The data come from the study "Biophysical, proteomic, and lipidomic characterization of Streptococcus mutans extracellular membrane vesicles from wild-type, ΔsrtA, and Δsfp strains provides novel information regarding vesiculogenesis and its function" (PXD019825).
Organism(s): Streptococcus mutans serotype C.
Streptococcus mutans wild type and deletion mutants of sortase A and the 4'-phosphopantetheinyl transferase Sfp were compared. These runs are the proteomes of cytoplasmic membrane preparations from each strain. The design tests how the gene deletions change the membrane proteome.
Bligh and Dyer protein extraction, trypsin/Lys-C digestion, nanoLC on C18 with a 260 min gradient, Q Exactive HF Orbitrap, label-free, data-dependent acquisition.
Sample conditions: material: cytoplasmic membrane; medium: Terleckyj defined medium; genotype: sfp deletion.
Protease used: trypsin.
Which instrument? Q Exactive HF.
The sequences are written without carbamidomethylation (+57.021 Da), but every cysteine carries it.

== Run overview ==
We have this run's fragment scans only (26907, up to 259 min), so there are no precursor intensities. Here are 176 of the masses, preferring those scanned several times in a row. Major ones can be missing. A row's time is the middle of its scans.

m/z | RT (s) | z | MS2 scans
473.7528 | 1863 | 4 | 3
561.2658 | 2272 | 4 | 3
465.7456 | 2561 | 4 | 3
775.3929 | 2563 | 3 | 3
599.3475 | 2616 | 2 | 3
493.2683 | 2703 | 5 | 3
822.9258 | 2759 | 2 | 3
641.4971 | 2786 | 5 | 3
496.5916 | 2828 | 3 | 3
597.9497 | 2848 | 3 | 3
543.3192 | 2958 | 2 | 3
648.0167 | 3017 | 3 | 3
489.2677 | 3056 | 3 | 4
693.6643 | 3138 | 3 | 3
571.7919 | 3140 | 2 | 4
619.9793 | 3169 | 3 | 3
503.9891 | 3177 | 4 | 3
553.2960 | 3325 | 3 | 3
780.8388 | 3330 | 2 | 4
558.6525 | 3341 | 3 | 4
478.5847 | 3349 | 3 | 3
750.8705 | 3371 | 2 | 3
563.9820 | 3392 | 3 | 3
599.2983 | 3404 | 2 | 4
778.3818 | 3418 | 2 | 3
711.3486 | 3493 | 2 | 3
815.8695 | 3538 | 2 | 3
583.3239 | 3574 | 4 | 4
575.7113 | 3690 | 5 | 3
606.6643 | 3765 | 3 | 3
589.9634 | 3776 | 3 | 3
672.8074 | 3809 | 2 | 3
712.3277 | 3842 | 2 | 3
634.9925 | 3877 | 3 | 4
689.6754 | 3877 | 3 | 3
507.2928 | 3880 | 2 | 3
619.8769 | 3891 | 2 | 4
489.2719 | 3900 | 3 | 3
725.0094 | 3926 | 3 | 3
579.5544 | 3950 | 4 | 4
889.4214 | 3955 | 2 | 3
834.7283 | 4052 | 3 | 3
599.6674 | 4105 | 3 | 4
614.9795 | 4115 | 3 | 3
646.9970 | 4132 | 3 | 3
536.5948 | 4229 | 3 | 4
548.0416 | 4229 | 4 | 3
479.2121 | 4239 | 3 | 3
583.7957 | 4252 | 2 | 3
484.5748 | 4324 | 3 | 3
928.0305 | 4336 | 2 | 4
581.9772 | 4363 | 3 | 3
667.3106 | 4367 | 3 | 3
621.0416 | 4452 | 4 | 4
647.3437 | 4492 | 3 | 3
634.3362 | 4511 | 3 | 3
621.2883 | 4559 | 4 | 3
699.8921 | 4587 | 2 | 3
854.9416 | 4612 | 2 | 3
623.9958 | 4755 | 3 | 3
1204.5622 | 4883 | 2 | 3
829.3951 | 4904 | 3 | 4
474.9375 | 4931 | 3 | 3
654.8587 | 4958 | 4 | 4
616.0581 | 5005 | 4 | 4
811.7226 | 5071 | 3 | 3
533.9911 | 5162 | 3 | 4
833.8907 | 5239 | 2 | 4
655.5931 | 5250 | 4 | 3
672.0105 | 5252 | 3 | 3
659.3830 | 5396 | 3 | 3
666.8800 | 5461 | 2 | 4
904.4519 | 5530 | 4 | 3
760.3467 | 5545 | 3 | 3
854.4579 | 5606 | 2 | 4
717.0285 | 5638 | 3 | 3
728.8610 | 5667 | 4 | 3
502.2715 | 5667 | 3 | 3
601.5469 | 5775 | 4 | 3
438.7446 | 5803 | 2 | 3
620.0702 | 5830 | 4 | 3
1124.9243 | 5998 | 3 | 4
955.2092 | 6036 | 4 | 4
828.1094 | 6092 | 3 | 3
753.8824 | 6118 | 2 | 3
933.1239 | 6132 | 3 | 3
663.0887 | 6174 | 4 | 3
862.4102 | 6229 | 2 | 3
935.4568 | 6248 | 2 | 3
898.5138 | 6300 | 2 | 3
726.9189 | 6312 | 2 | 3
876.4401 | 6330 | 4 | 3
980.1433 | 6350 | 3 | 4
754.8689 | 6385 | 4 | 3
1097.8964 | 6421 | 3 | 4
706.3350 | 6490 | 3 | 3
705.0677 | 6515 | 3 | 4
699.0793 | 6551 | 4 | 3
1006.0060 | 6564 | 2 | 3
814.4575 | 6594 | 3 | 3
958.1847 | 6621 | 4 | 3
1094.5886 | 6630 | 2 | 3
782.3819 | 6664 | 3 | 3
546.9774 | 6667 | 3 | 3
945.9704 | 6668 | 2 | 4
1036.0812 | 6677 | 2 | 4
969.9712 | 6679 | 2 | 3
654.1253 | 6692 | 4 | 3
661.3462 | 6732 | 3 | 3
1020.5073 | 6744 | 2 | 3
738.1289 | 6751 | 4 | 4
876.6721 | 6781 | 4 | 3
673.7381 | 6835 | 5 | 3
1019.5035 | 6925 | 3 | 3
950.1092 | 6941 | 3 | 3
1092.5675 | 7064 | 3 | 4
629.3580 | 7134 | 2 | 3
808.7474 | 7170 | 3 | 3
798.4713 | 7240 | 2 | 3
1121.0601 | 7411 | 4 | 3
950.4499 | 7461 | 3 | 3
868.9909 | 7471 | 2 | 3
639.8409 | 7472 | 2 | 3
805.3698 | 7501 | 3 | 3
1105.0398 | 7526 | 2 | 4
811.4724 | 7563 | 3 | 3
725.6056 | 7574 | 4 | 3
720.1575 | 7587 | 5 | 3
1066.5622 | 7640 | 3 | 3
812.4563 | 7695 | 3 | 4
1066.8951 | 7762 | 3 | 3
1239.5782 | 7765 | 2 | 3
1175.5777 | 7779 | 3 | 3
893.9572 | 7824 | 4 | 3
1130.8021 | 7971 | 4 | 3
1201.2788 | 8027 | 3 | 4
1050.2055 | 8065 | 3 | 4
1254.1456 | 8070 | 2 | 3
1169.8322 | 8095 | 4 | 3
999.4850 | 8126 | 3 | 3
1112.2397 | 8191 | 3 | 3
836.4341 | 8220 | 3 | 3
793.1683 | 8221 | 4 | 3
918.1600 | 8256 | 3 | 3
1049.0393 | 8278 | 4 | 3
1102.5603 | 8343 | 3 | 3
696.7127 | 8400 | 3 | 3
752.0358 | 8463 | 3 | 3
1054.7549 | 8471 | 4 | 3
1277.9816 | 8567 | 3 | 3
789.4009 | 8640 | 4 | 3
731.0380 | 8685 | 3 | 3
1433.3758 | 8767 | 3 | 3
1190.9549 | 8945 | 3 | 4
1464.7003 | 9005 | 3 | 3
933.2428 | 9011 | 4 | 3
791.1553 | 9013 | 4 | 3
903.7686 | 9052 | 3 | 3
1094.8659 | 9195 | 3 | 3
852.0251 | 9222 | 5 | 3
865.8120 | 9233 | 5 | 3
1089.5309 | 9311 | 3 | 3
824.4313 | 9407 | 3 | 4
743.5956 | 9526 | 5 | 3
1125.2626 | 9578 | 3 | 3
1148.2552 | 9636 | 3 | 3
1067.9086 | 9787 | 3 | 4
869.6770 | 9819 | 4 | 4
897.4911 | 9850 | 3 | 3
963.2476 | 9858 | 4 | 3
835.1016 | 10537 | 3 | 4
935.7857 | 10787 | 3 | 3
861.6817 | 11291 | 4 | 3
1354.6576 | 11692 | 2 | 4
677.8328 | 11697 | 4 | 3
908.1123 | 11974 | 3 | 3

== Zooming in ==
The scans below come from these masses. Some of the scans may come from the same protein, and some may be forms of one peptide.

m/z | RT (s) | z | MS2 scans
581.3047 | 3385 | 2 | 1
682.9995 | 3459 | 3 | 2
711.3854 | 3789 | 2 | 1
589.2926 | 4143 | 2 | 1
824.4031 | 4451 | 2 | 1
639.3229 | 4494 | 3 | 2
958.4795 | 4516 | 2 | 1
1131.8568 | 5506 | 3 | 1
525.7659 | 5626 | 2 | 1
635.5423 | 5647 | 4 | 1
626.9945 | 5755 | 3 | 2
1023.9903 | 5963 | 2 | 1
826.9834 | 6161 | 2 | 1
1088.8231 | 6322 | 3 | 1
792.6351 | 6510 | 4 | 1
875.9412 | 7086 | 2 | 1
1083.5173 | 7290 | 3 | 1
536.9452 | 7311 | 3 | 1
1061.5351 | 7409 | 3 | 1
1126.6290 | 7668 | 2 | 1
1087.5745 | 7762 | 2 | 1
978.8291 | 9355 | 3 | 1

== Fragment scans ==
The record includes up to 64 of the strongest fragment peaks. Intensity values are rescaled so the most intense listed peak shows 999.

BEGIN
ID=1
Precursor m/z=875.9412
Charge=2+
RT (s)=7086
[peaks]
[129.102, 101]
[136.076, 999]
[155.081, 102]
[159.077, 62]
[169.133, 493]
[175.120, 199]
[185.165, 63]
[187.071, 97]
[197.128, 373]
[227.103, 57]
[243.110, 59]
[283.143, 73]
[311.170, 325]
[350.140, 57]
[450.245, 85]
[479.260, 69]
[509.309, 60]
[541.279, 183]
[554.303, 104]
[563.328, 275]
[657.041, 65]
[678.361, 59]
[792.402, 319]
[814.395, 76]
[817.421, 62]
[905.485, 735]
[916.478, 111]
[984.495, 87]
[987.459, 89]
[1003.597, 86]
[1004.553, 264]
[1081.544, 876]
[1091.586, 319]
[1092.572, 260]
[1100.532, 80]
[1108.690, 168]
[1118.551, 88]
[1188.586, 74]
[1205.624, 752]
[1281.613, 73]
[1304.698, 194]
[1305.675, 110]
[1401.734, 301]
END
Candidate peptides:
#1 EGYPVNSVLNDIFGAR (very high)
Source protein: RelA/SpoT domain-containing protein (SMU_1206c, Q8DTW4)
Annotated peaks: {"imm. Y": 136.076, "a2": 159.077, "int(PV-28)": 169.133, "y1": 175.120, "b2": 187.071, "int(PV)": 197.128, "int(PVN)": 311.170, "b3": 350.140, "y4": 450.245, "y5": 563.328, "y6": 678.361, "y7": 792.402, "y8": 905.485, "y9": 1004.553, "y10": 1091.586, "y11": 1205.624, "y12": 1304.698}

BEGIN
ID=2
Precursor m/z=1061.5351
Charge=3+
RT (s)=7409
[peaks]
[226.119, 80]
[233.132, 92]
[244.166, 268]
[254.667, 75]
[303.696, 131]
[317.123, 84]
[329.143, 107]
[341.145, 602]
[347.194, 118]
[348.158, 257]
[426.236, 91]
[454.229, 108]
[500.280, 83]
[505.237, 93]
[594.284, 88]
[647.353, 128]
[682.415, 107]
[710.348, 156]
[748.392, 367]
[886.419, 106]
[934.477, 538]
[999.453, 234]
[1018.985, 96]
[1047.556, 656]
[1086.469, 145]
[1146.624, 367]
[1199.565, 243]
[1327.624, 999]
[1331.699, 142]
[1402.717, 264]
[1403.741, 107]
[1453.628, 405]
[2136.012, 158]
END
Candidate peptides:
#1 AEQLYEGAHSIQPQDIANAVLWTFQQPK (high)
Source protein: Oxidoreductase, short-chain dehydrogenase/reductase (SMU_1040c, Q8DUA3)
Annotated peaks: {"int(QP)": 226.119, "y2": 244.166, "b3": 329.143, "int(PQD)": 341.145, "int(SIQP)": 426.236, "int(PQDI)": 454.229, "y4": 500.280, "int(TFQQ)": 505.237, "y5": 647.353, "y6": 748.392, "y7": 934.477, "b9": 999.453, "b19^2+": 1018.985, "y8": 1047.556, "b10": 1086.469, "y9": 1146.624, "b11": 1199.565, "b12": 1327.624, "y11": 1331.699, "y12": 1402.717, "b20": 2136.012}

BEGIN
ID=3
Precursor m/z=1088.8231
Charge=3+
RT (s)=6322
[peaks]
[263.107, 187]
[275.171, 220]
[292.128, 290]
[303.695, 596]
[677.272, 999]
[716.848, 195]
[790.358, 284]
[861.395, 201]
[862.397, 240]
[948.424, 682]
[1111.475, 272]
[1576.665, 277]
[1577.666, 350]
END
Candidate peptides:
#1 YSTAEYNNLDIYQINSTYYSALGDDDQK (high)
Source protein: Sucrose phosphorylase (gtfA, P10249)
Annotated peaks: {"y2": 275.171, "int(YQ)": 292.128, "y6": 677.272, "y7": 790.358, "y8": 861.395, "y9": 948.424, "y10": 1111.475, "y14": 1576.665, "y14 iso1": 1577.666}

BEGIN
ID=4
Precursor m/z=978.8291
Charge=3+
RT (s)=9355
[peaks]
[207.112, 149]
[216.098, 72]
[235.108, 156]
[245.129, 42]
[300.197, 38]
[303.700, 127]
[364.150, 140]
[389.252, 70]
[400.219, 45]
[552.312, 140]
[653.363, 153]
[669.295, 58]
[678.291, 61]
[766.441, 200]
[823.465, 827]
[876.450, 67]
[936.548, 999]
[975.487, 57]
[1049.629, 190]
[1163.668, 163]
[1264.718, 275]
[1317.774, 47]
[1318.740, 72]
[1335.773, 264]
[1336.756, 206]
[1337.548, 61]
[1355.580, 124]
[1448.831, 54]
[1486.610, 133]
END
Candidate peptides:
#1 AYEANFKDWETMIATNIIGLTYLTR (very high)
Source protein: Oxidoreductase, short-chain dehydrogenase/reductase (SMU_1040c, Q8DUA3)
Annotated peaks: {"a2": 207.112, "int(TN)": 216.098, "b2": 235.108, "int(MI)": 245.129, "b3": 364.150, "y3": 389.252, "int(IATN)": 400.219, "y4": 552.312, "y5": 653.363, "b11-18^2+": 669.295, "b11^2+": 678.291, "y6": 766.441, "y7": 823.465, "y8": 936.548, "y9": 1049.629, "y10": 1163.668, "y11": 1264.718, "y12-18": 1317.774, "y12-17": 1318.740, "y12": 1335.773, "b11": 1355.580, "y13": 1448.831, "b12": 1486.610}

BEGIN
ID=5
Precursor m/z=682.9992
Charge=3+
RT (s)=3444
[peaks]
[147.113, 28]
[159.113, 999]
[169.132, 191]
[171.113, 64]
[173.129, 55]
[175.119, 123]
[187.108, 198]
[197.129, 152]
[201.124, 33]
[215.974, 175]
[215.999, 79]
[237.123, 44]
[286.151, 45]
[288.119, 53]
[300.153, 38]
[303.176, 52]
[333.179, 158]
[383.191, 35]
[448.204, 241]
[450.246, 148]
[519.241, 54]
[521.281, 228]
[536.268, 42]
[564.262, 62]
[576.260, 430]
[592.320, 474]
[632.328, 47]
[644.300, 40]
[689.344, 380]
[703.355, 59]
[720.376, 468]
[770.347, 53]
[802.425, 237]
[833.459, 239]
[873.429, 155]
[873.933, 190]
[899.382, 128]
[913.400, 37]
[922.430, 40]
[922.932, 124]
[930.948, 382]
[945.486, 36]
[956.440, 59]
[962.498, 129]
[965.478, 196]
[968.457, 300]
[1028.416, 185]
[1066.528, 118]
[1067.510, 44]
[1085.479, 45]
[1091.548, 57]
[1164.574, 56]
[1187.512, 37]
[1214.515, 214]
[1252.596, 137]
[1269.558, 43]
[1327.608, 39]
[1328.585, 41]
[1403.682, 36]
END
Candidate peptides: none found

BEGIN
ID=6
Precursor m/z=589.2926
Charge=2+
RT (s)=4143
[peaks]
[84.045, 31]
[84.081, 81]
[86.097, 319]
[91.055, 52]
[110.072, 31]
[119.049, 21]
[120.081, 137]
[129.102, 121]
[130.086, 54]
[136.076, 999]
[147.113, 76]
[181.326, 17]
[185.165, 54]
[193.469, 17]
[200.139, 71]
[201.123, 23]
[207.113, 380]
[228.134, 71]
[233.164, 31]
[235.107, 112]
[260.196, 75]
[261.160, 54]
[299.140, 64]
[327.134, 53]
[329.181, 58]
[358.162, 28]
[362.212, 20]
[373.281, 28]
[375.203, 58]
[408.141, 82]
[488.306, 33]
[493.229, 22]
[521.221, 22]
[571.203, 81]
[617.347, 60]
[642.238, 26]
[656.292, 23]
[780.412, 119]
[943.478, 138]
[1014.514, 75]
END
Candidate peptides:
#1 YAYYEDILK (very high)
Source protein: Uncharacterized protein (SMU_1436c, Q8DTB8)
Annotated peaks: {"imm. E-18": 84.045, "imm. K-17": 84.081, "imm. L/I": 86.097, "y1-18": 129.102, "y1-17": 130.086, "imm. Y": 136.076, "y1": 147.113, "a2": 207.113, "b2": 235.107, "y2": 260.196, "int(YY-28)": 299.140, "int(YY)": 327.134, "int(EDI)": 358.162, "y3": 373.281, "int(YED)": 408.141, "y4": 488.306, "int(YEDI)": 521.221, "int(YYED)": 571.203, "y5": 617.347, "y6": 780.412, "y7": 943.478, "y8": 1014.514}

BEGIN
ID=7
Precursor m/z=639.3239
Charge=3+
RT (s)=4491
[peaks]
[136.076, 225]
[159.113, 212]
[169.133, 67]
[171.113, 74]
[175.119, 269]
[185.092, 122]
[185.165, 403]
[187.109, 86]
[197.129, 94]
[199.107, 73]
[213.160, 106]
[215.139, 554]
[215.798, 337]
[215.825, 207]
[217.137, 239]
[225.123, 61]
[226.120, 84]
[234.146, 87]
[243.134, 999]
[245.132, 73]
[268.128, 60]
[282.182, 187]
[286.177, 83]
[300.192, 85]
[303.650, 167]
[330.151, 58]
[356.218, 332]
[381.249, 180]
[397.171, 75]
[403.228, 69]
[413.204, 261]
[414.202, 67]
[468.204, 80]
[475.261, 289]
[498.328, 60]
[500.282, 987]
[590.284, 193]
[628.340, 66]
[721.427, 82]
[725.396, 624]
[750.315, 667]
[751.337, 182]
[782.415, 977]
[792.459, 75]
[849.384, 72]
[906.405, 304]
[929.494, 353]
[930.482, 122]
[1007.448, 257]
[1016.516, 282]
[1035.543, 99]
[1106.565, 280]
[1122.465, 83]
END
Candidate peptides:
#1 IEIMPTSQSFGPQPVER (very high)
Source protein: Oxidoreductase, short-chain dehydrogenase/reductase (SMU_1040c, Q8DUA3)
Annotated peaks: {"int(PV-28)": 169.133, "int(PT-28)": 171.113, "y1": 175.119, "int(PV)": 197.129, "int(PT)": 199.107, "a2": 215.139, "int(IM-28)": 217.137, "b2-18": 225.123, "int(PQ)": 226.120, "b2": 243.134, "int(IM)": 245.132, "int(MPT)": 330.151, "b3": 356.218, "y3": 403.228, "y4": 500.282, "y5": 628.340, "y6": 725.396, "y7": 782.415, "y9": 1016.516}

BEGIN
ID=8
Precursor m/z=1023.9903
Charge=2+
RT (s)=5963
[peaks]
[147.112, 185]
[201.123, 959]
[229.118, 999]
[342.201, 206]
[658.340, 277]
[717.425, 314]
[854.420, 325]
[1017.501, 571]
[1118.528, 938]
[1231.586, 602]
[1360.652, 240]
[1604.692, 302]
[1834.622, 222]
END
Candidate peptides:
#1 DILTDEEITYTSNELYK (high)
Source protein: Sucrose phosphorylase (gtfA, P10249)
Annotated peaks: {"y1": 147.112, "a2": 201.123, "b2": 229.118, "b3": 342.201, "y7": 854.420, "y8": 1017.501, "y9": 1118.528, "y11": 1360.652}

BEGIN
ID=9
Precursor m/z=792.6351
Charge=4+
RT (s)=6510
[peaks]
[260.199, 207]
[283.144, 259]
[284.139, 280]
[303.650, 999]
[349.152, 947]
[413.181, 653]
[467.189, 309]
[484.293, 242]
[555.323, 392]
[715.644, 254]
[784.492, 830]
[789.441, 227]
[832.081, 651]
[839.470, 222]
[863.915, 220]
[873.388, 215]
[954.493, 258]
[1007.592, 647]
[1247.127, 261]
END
Candidate peptides:
#1 SNFYYPWELQIWDEKDVDGNIASHIK (high)
Source protein: RelA/SpoT domain-containing protein (SMU_1206c, Q8DTW4)
Annotated peaks: {"y2": 260.199, "b3": 349.152, "int(PWE)": 413.181, "y4": 484.293, "y5": 555.323, "y8": 839.470, "y15^2+": 863.915, "y9": 954.493, "y21^2+": 1247.127}

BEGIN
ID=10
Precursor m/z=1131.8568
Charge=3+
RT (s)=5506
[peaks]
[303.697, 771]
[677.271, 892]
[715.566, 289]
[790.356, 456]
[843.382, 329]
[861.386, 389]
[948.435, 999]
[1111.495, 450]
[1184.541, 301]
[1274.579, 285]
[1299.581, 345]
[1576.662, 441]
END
Candidate peptides:
#1 KYSTAEYNNLDIYQINSTYYSALGDDDQK at M+1 (high)
Source protein: Sucrose phosphorylase (gtfA, P10249)
Annotated peaks: {"y6": 677.271, "y7": 790.356, "b7": 843.382, "y8": 861.386, "y9": 948.435, "y10": 1111.495, "b10": 1184.541, "y11": 1274.579, "b11": 1299.581, "y14": 1576.662}

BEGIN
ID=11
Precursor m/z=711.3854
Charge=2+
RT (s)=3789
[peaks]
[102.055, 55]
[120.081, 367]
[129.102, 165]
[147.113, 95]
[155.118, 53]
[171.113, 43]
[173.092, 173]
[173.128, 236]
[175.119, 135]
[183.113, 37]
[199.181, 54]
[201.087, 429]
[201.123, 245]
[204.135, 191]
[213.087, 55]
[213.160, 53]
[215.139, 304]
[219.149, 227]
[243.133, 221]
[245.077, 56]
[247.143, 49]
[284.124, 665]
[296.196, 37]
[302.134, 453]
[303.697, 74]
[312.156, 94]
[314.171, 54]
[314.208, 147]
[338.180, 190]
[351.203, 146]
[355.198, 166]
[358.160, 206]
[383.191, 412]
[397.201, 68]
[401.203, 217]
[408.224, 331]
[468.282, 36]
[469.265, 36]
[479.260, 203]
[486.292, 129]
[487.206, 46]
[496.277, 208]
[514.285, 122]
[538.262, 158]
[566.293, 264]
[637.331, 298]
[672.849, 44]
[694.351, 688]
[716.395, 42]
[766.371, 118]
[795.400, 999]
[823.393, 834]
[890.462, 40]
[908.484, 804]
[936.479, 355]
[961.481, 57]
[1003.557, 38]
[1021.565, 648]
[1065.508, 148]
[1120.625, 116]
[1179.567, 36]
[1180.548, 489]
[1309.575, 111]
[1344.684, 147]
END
Candidate peptides:
#1 AETVLITGASAGFGK (very high)
Source protein: Oxidoreductase, short-chain dehydrogenase/reductase (SMU_1040c, Q8DUA3)
Annotated peaks: {"imm. E": 102.055, "imm. F": 120.081, "y1-18": 129.102, "y1": 147.113, "a2": 173.092, "int(TV-28)": 173.128, "int(TV-18)": 183.113, "b2": 201.087, "int(TV)": 201.123, "y2": 204.135, "int(VL)": 213.160, "int(IT)": 215.139, "b3-18": 284.124, "int(TVL-18)": 296.196, "b3": 302.134, "int(TVL)": 314.208, "y3": 351.203, "b4-18": 383.191, "b4": 401.203, "y4": 408.224, "y5": 479.260, "a5": 486.292, "b5-18": 496.277, "b5": 514.285, "y6": 566.293, "y7": 637.331, "y8": 694.351, "y9": 795.400, "y10": 908.484, "y11-18": 1003.557, "y11": 1021.565, "y12": 1120.625}

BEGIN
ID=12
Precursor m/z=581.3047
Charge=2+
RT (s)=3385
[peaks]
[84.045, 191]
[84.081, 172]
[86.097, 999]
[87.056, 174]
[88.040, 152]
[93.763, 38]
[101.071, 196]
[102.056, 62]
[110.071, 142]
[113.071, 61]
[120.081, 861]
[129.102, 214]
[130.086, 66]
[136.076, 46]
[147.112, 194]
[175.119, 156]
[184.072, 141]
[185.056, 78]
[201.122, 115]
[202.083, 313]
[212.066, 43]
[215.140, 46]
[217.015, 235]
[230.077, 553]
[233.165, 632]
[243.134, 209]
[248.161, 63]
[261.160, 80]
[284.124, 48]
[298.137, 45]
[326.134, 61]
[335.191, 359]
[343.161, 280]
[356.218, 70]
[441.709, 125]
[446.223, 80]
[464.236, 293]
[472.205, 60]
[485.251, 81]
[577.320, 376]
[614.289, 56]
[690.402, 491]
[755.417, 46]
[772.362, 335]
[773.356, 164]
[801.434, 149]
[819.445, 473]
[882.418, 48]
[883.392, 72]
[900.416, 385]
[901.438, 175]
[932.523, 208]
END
Candidate peptides:
#1 NDLELLESTK (very high)
Source protein: Sucrose phosphorylase (gtfA, P10249)
Annotated peaks: {"imm. E-18": 84.045, "imm. K-17": 84.081, "imm. L/I": 86.097, "a1": 87.056, "imm. D": 88.040, "imm. E": 102.056, "y1-18": 129.102, "y1-17": 130.086, "y1": 147.112, "a2": 202.083, "b2-18": 212.066, "int(LE-28)": 215.140, "b2": 230.077, "int(LE)": 243.134, "y2": 248.161, "b3-17": 326.134, "y3": 335.191, "b3": 343.161, "int(LEL)": 356.218, "y4-18": 446.223, "y4": 464.236, "b4": 472.205, "y5": 577.320, "y6": 690.402, "y7-18": 801.434, "y7": 819.445, "y8": 932.523}
Likely co-fragmented peptide: FLQSAEFYR (2+), giving y1 175.119, b2 261.160, y3 485.251, y4 614.289, y6 772.362, y7 900.416

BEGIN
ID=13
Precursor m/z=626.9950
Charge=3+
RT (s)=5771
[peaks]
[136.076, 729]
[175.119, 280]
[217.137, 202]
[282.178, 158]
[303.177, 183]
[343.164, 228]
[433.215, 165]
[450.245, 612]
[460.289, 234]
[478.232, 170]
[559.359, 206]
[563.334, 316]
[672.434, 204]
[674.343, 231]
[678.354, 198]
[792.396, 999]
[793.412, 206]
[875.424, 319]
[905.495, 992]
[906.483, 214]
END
Compared with scan 1, the neutral mass is about 128.10 Da heavier. Shared peaks include that scan's y1, y4, y5, y6, y7 and y8. Moved by the same mass: that scan's b3 to 478.232 (b4 here).
Candidate peptides:
#1 KEGYPVNSVLNDIFGAR (very high)
Source protein: RelA/SpoT domain-containing protein (SMU_1206c, Q8DTW4)
Annotated peaks: {"imm. Y": 136.076, "y1": 175.119, "y3": 303.177, "y4-17": 433.215, "y4": 450.245, "b4": 478.232, "y5": 563.334, "b6": 674.343, "y6": 678.354, "y7": 792.396, "b8": 875.424, "y8": 905.495}

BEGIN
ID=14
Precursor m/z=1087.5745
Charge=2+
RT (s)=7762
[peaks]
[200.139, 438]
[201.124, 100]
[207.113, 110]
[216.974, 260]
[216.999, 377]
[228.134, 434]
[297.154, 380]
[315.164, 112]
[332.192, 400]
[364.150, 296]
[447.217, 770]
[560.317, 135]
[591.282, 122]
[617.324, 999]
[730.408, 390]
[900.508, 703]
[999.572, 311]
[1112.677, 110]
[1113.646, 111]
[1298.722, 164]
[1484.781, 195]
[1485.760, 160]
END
Candidate peptides: no confident match

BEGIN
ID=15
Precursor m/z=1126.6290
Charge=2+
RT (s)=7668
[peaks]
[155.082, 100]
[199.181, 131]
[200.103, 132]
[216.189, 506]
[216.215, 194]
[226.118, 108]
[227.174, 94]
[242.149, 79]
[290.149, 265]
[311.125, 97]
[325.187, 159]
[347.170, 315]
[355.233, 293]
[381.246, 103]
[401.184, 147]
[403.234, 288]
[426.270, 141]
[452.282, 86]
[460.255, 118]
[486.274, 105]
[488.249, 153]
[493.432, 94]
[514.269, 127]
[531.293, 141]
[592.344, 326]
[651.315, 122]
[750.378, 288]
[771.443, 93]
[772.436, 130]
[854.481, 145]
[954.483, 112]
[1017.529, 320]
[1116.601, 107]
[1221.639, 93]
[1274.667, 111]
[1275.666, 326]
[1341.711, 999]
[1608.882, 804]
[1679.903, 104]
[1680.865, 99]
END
Candidate peptides:
#1 LIQAFAPGIPQVYYVGFLAGK (very high)
Source protein: Sucrose phosphorylase (gtfA, P10249)
Annotated peaks: {"int(PG)": 155.082, "a2": 199.181, "int(QA)": 200.103, "int(PQ)": 226.118, "b2": 227.174, "int(IQ)": 242.149, "int(AFA)": 290.149, "int(PQV)": 325.187, "int(QAF)": 347.170, "b3": 355.233, "b4": 426.270, "int(IQAF)": 460.255, "int(PQVY)": 488.249, "y6": 592.344, "int(PQVYY)": 651.315, "int(PQVYYV)": 750.378, "y8": 854.481, "y9": 1017.529, "y10": 1116.601, "y12": 1341.711, "y15": 1608.882, "y16": 1679.903}

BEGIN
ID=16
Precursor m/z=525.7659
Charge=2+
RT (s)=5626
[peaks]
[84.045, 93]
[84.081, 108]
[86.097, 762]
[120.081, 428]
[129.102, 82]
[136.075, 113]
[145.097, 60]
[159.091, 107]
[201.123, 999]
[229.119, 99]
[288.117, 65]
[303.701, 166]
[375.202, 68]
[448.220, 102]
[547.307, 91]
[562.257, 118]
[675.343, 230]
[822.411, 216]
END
Candidate peptides:
#1 DLFLNWDK (very high)
Source protein: Sucrose phosphorylase (gtfA, P10249)
Annotated peaks: {"imm. K-17": 84.081, "imm. L/I": 86.097, "imm. F": 120.081, "y1-18": 129.102, "imm. W": 159.091, "a2": 201.123, "b2": 229.119, "int(FLN)": 375.202, "y3": 448.220, "y4": 562.257, "y5": 675.343, "y6": 822.411}

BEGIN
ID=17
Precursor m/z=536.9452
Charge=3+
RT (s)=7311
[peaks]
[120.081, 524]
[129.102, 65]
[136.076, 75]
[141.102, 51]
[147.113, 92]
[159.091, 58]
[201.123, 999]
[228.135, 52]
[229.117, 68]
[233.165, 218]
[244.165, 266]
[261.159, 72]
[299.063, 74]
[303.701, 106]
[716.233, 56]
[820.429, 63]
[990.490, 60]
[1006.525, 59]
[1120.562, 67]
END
Compared with scan 16, the neutral mass is about 558.30 Da heavier. The peaks in common include scan 16's b2. Moved by the same mass: scan 16's y3 to 1006.525 (y7 here), y4 to 1120.562 (y8 here).
Candidate peptides:
#1 DLFLNWDKFWPK (very high)
Source protein: Sucrose phosphorylase (gtfA, P10249)
Annotated peaks: {"imm. F": 120.081, "y1-18": 129.102, "y1": 147.113, "imm. W": 159.091, "a2": 201.123, "int(LN)": 228.135, "b2": 229.117, "int(LF-28)": 233.165, "y2": 244.165, "int(LF)": 261.159, "y6": 820.429, "y7": 1006.525, "y8": 1120.562}

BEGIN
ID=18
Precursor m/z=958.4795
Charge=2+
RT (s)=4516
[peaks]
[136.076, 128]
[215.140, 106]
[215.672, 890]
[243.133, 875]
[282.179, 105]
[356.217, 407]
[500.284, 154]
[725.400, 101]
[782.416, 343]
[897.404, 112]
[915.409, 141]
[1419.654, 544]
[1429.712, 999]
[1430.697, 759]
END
Same neutral mass as scan 7, at another charge and at about the same time. The peaks in common include scan 7's b2, b3, y4, y6 and y7.
Candidate peptides:
#1 IEIMPTSQSFGPQPVER (high)
Source protein: Oxidoreductase, short-chain dehydrogenase/reductase (SMU_1040c, Q8DUA3)
Annotated peaks: {"a2": 215.140, "b2": 243.133, "b3": 356.217, "y4": 500.284, "y6": 725.400, "y7": 782.416, "y13": 1429.712}

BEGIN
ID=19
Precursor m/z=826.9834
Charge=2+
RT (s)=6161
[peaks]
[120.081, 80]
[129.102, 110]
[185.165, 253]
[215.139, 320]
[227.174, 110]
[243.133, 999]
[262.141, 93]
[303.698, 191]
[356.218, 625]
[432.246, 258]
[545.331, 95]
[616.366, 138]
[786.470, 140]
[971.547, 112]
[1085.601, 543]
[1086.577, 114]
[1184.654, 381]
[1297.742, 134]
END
Candidate peptides:
#1 IELLVNNAGLALGLDK (very high)
Source protein: Oxidoreductase, short-chain dehydrogenase/reductase (SMU_1040c, Q8DUA3)
Annotated peaks: {"y1-18": 129.102, "a2": 215.139, "int(LL)": 227.174, "b2": 243.133, "y2": 262.141, "b3": 356.218, "y4": 432.246, "y5": 545.331, "y6": 616.366, "y8": 786.470, "y10": 971.547, "y11": 1085.601, "y12": 1184.654, "y13": 1297.742}

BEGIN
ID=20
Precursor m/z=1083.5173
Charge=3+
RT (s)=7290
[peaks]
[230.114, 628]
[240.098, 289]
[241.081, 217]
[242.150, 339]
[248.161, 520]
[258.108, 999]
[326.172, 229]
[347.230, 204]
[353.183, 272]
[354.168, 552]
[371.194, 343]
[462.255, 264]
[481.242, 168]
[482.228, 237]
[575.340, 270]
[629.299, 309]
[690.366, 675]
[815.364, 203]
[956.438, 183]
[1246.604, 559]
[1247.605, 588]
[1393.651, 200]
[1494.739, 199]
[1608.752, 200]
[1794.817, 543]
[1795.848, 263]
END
Candidate peptides:
#1 QEIQFADGSVEHLWNTFGEEQIDLDVTK (high)
Source protein: Sucrose phosphorylase (gtfA, P10249)
Annotated peaks: {"a2": 230.114, "b2-18": 240.098, "b2-17": 241.081, "int(IQ)": 242.150, "y2": 248.161, "b2": 258.108, "y3": 347.230, "b3-18": 353.183, "b3-17": 354.168, "b3": 371.194, "y4": 462.255, "b4-18": 481.242, "b4-17": 482.228, "y5": 575.340, "b5-17": 629.299, "y6": 690.366, "b7-17": 815.364, "y11": 1246.604, "y11 iso1": 1247.605, "y13": 1494.739, "y14": 1608.752}

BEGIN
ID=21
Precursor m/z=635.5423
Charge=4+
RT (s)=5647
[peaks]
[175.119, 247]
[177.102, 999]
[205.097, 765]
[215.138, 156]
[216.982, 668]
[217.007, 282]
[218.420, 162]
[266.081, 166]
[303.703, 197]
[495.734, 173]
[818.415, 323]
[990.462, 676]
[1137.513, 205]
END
Candidate peptides:
#1 GFAPIDYHEVDSAFGDWDDVKR (low)
Source protein: a variant or close relative of Sucrose phosphorylase (gtfA, P10249), if the peptide is right
Annotated peaks: {"y1": 175.119, "a2": 177.102, "b2": 205.097, "y8^2+": 495.734, "y6": 818.415, "y8": 990.462}

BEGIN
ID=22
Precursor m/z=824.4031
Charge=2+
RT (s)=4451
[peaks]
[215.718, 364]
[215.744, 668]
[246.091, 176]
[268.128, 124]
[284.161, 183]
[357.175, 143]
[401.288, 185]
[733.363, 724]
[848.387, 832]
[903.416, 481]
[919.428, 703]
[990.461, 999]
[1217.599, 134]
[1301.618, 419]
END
Candidate peptides:
#1 STIENLAAN[+0.9840]GCDLIR (high)
Source protein: Sucrose phosphorylase (gtfA, P10249)
Annotated peaks: {"b3-18": 284.161, "int(IEN)": 357.175, "y3": 401.288, "y6": 733.363, "y7": 848.387, "y8": 919.428, "y9": 990.461, "y11": 1217.599}

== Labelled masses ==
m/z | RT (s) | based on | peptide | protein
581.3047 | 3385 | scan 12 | NDLELLESTK | gtfA
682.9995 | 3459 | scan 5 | unknown | -
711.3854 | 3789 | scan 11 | AETVLITGASAGFGK | Oxidoreductase, short-chain dehydrogenase/reductase (Q8DUA3)
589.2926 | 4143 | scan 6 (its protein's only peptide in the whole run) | YAYYEDILK | Uncharacterized protein (Q8DTB8) (rests on one peptide)
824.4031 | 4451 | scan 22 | STIENLAAN[+0.9840]GCDLIR | gtfA
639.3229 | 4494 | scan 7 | IEIMPTSQSFGPQPVER | Oxidoreductase, short-chain dehydrogenase/reductase (Q8DUA3)
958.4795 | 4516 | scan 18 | IEIMPTSQSFGPQPVER | Oxidoreductase, short-chain dehydrogenase/reductase (Q8DUA3)
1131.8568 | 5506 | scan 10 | KYSTAEYNNLDIYQINSTYYSALGDDDQK at M+1 | gtfA
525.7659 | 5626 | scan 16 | DLFLNWDK | gtfA
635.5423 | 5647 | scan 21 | GFAPIDYHEVDSAFGDWDDVKR (uncertain) | a variant or close relative of gtfA, if the peptide is right
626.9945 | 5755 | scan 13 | KEGYPVNSVLNDIFGAR | RelA/SpoT domain-containing protein (Q8DTW4)
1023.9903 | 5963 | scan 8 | DILTDEEITYTSNELYK | gtfA
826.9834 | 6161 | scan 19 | IELLVNNAGLALGLDK | Oxidoreductase, short-chain dehydrogenase/reductase (Q8DUA3)
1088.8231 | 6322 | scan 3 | YSTAEYNNLDIYQINSTYYSALGDDDQK | gtfA
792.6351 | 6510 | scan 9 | SNFYYPWELQIWDEKDVDGNIASHIK | RelA/SpoT domain-containing protein (Q8DTW4)
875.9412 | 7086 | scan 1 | EGYPVNSVLNDIFGAR | RelA/SpoT domain-containing protein (Q8DTW4)
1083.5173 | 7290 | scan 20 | QEIQFADGSVEHLWNTFGEEQIDLDVTK | gtfA
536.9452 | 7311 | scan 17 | DLFLNWDKFWPK | gtfA
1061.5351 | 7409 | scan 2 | AEQLYEGAHSIQPQDIANAVLWTFQQPK | Oxidoreductase, short-chain dehydrogenase/reductase (Q8DUA3)
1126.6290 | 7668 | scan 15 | LIQAFAPGIPQVYYVGFLAGK | gtfA
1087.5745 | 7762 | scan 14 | unknown | -
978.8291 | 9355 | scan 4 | AYEANFKDWETMIATNIIGLTYLTR | Oxidoreductase, short-chain dehydrogenase/reductase (Q8DUA3)

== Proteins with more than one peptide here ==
- Scans 1, 9 and 13: 3 peptides of RelA/SpoT domain-containing protein (SMU_1206c, Q8DTW4). These scans cover residues 92-108 and 154-179 of its 185 residues.
- Scans 2, 4, 7, 11, 18 and 19: 5 peptides of Oxidoreductase, short-chain dehydrogenase/reductase (SMU_1040c, Q8DUA3). These scans cover residues 2-16, 77-117, 199-226 and 233-249 of its 251 residues.
- Scans 3, 8, 10, 12, 15, 16, 17, 20 and 22: 9 peptides of Sucrose phosphorylase (gtfA, P10249). These scans cover residues 109-120, 141-168, 177-191, 301-317, 325-353 and 359-389 of its 481 residues. Scan 21 may belong here too.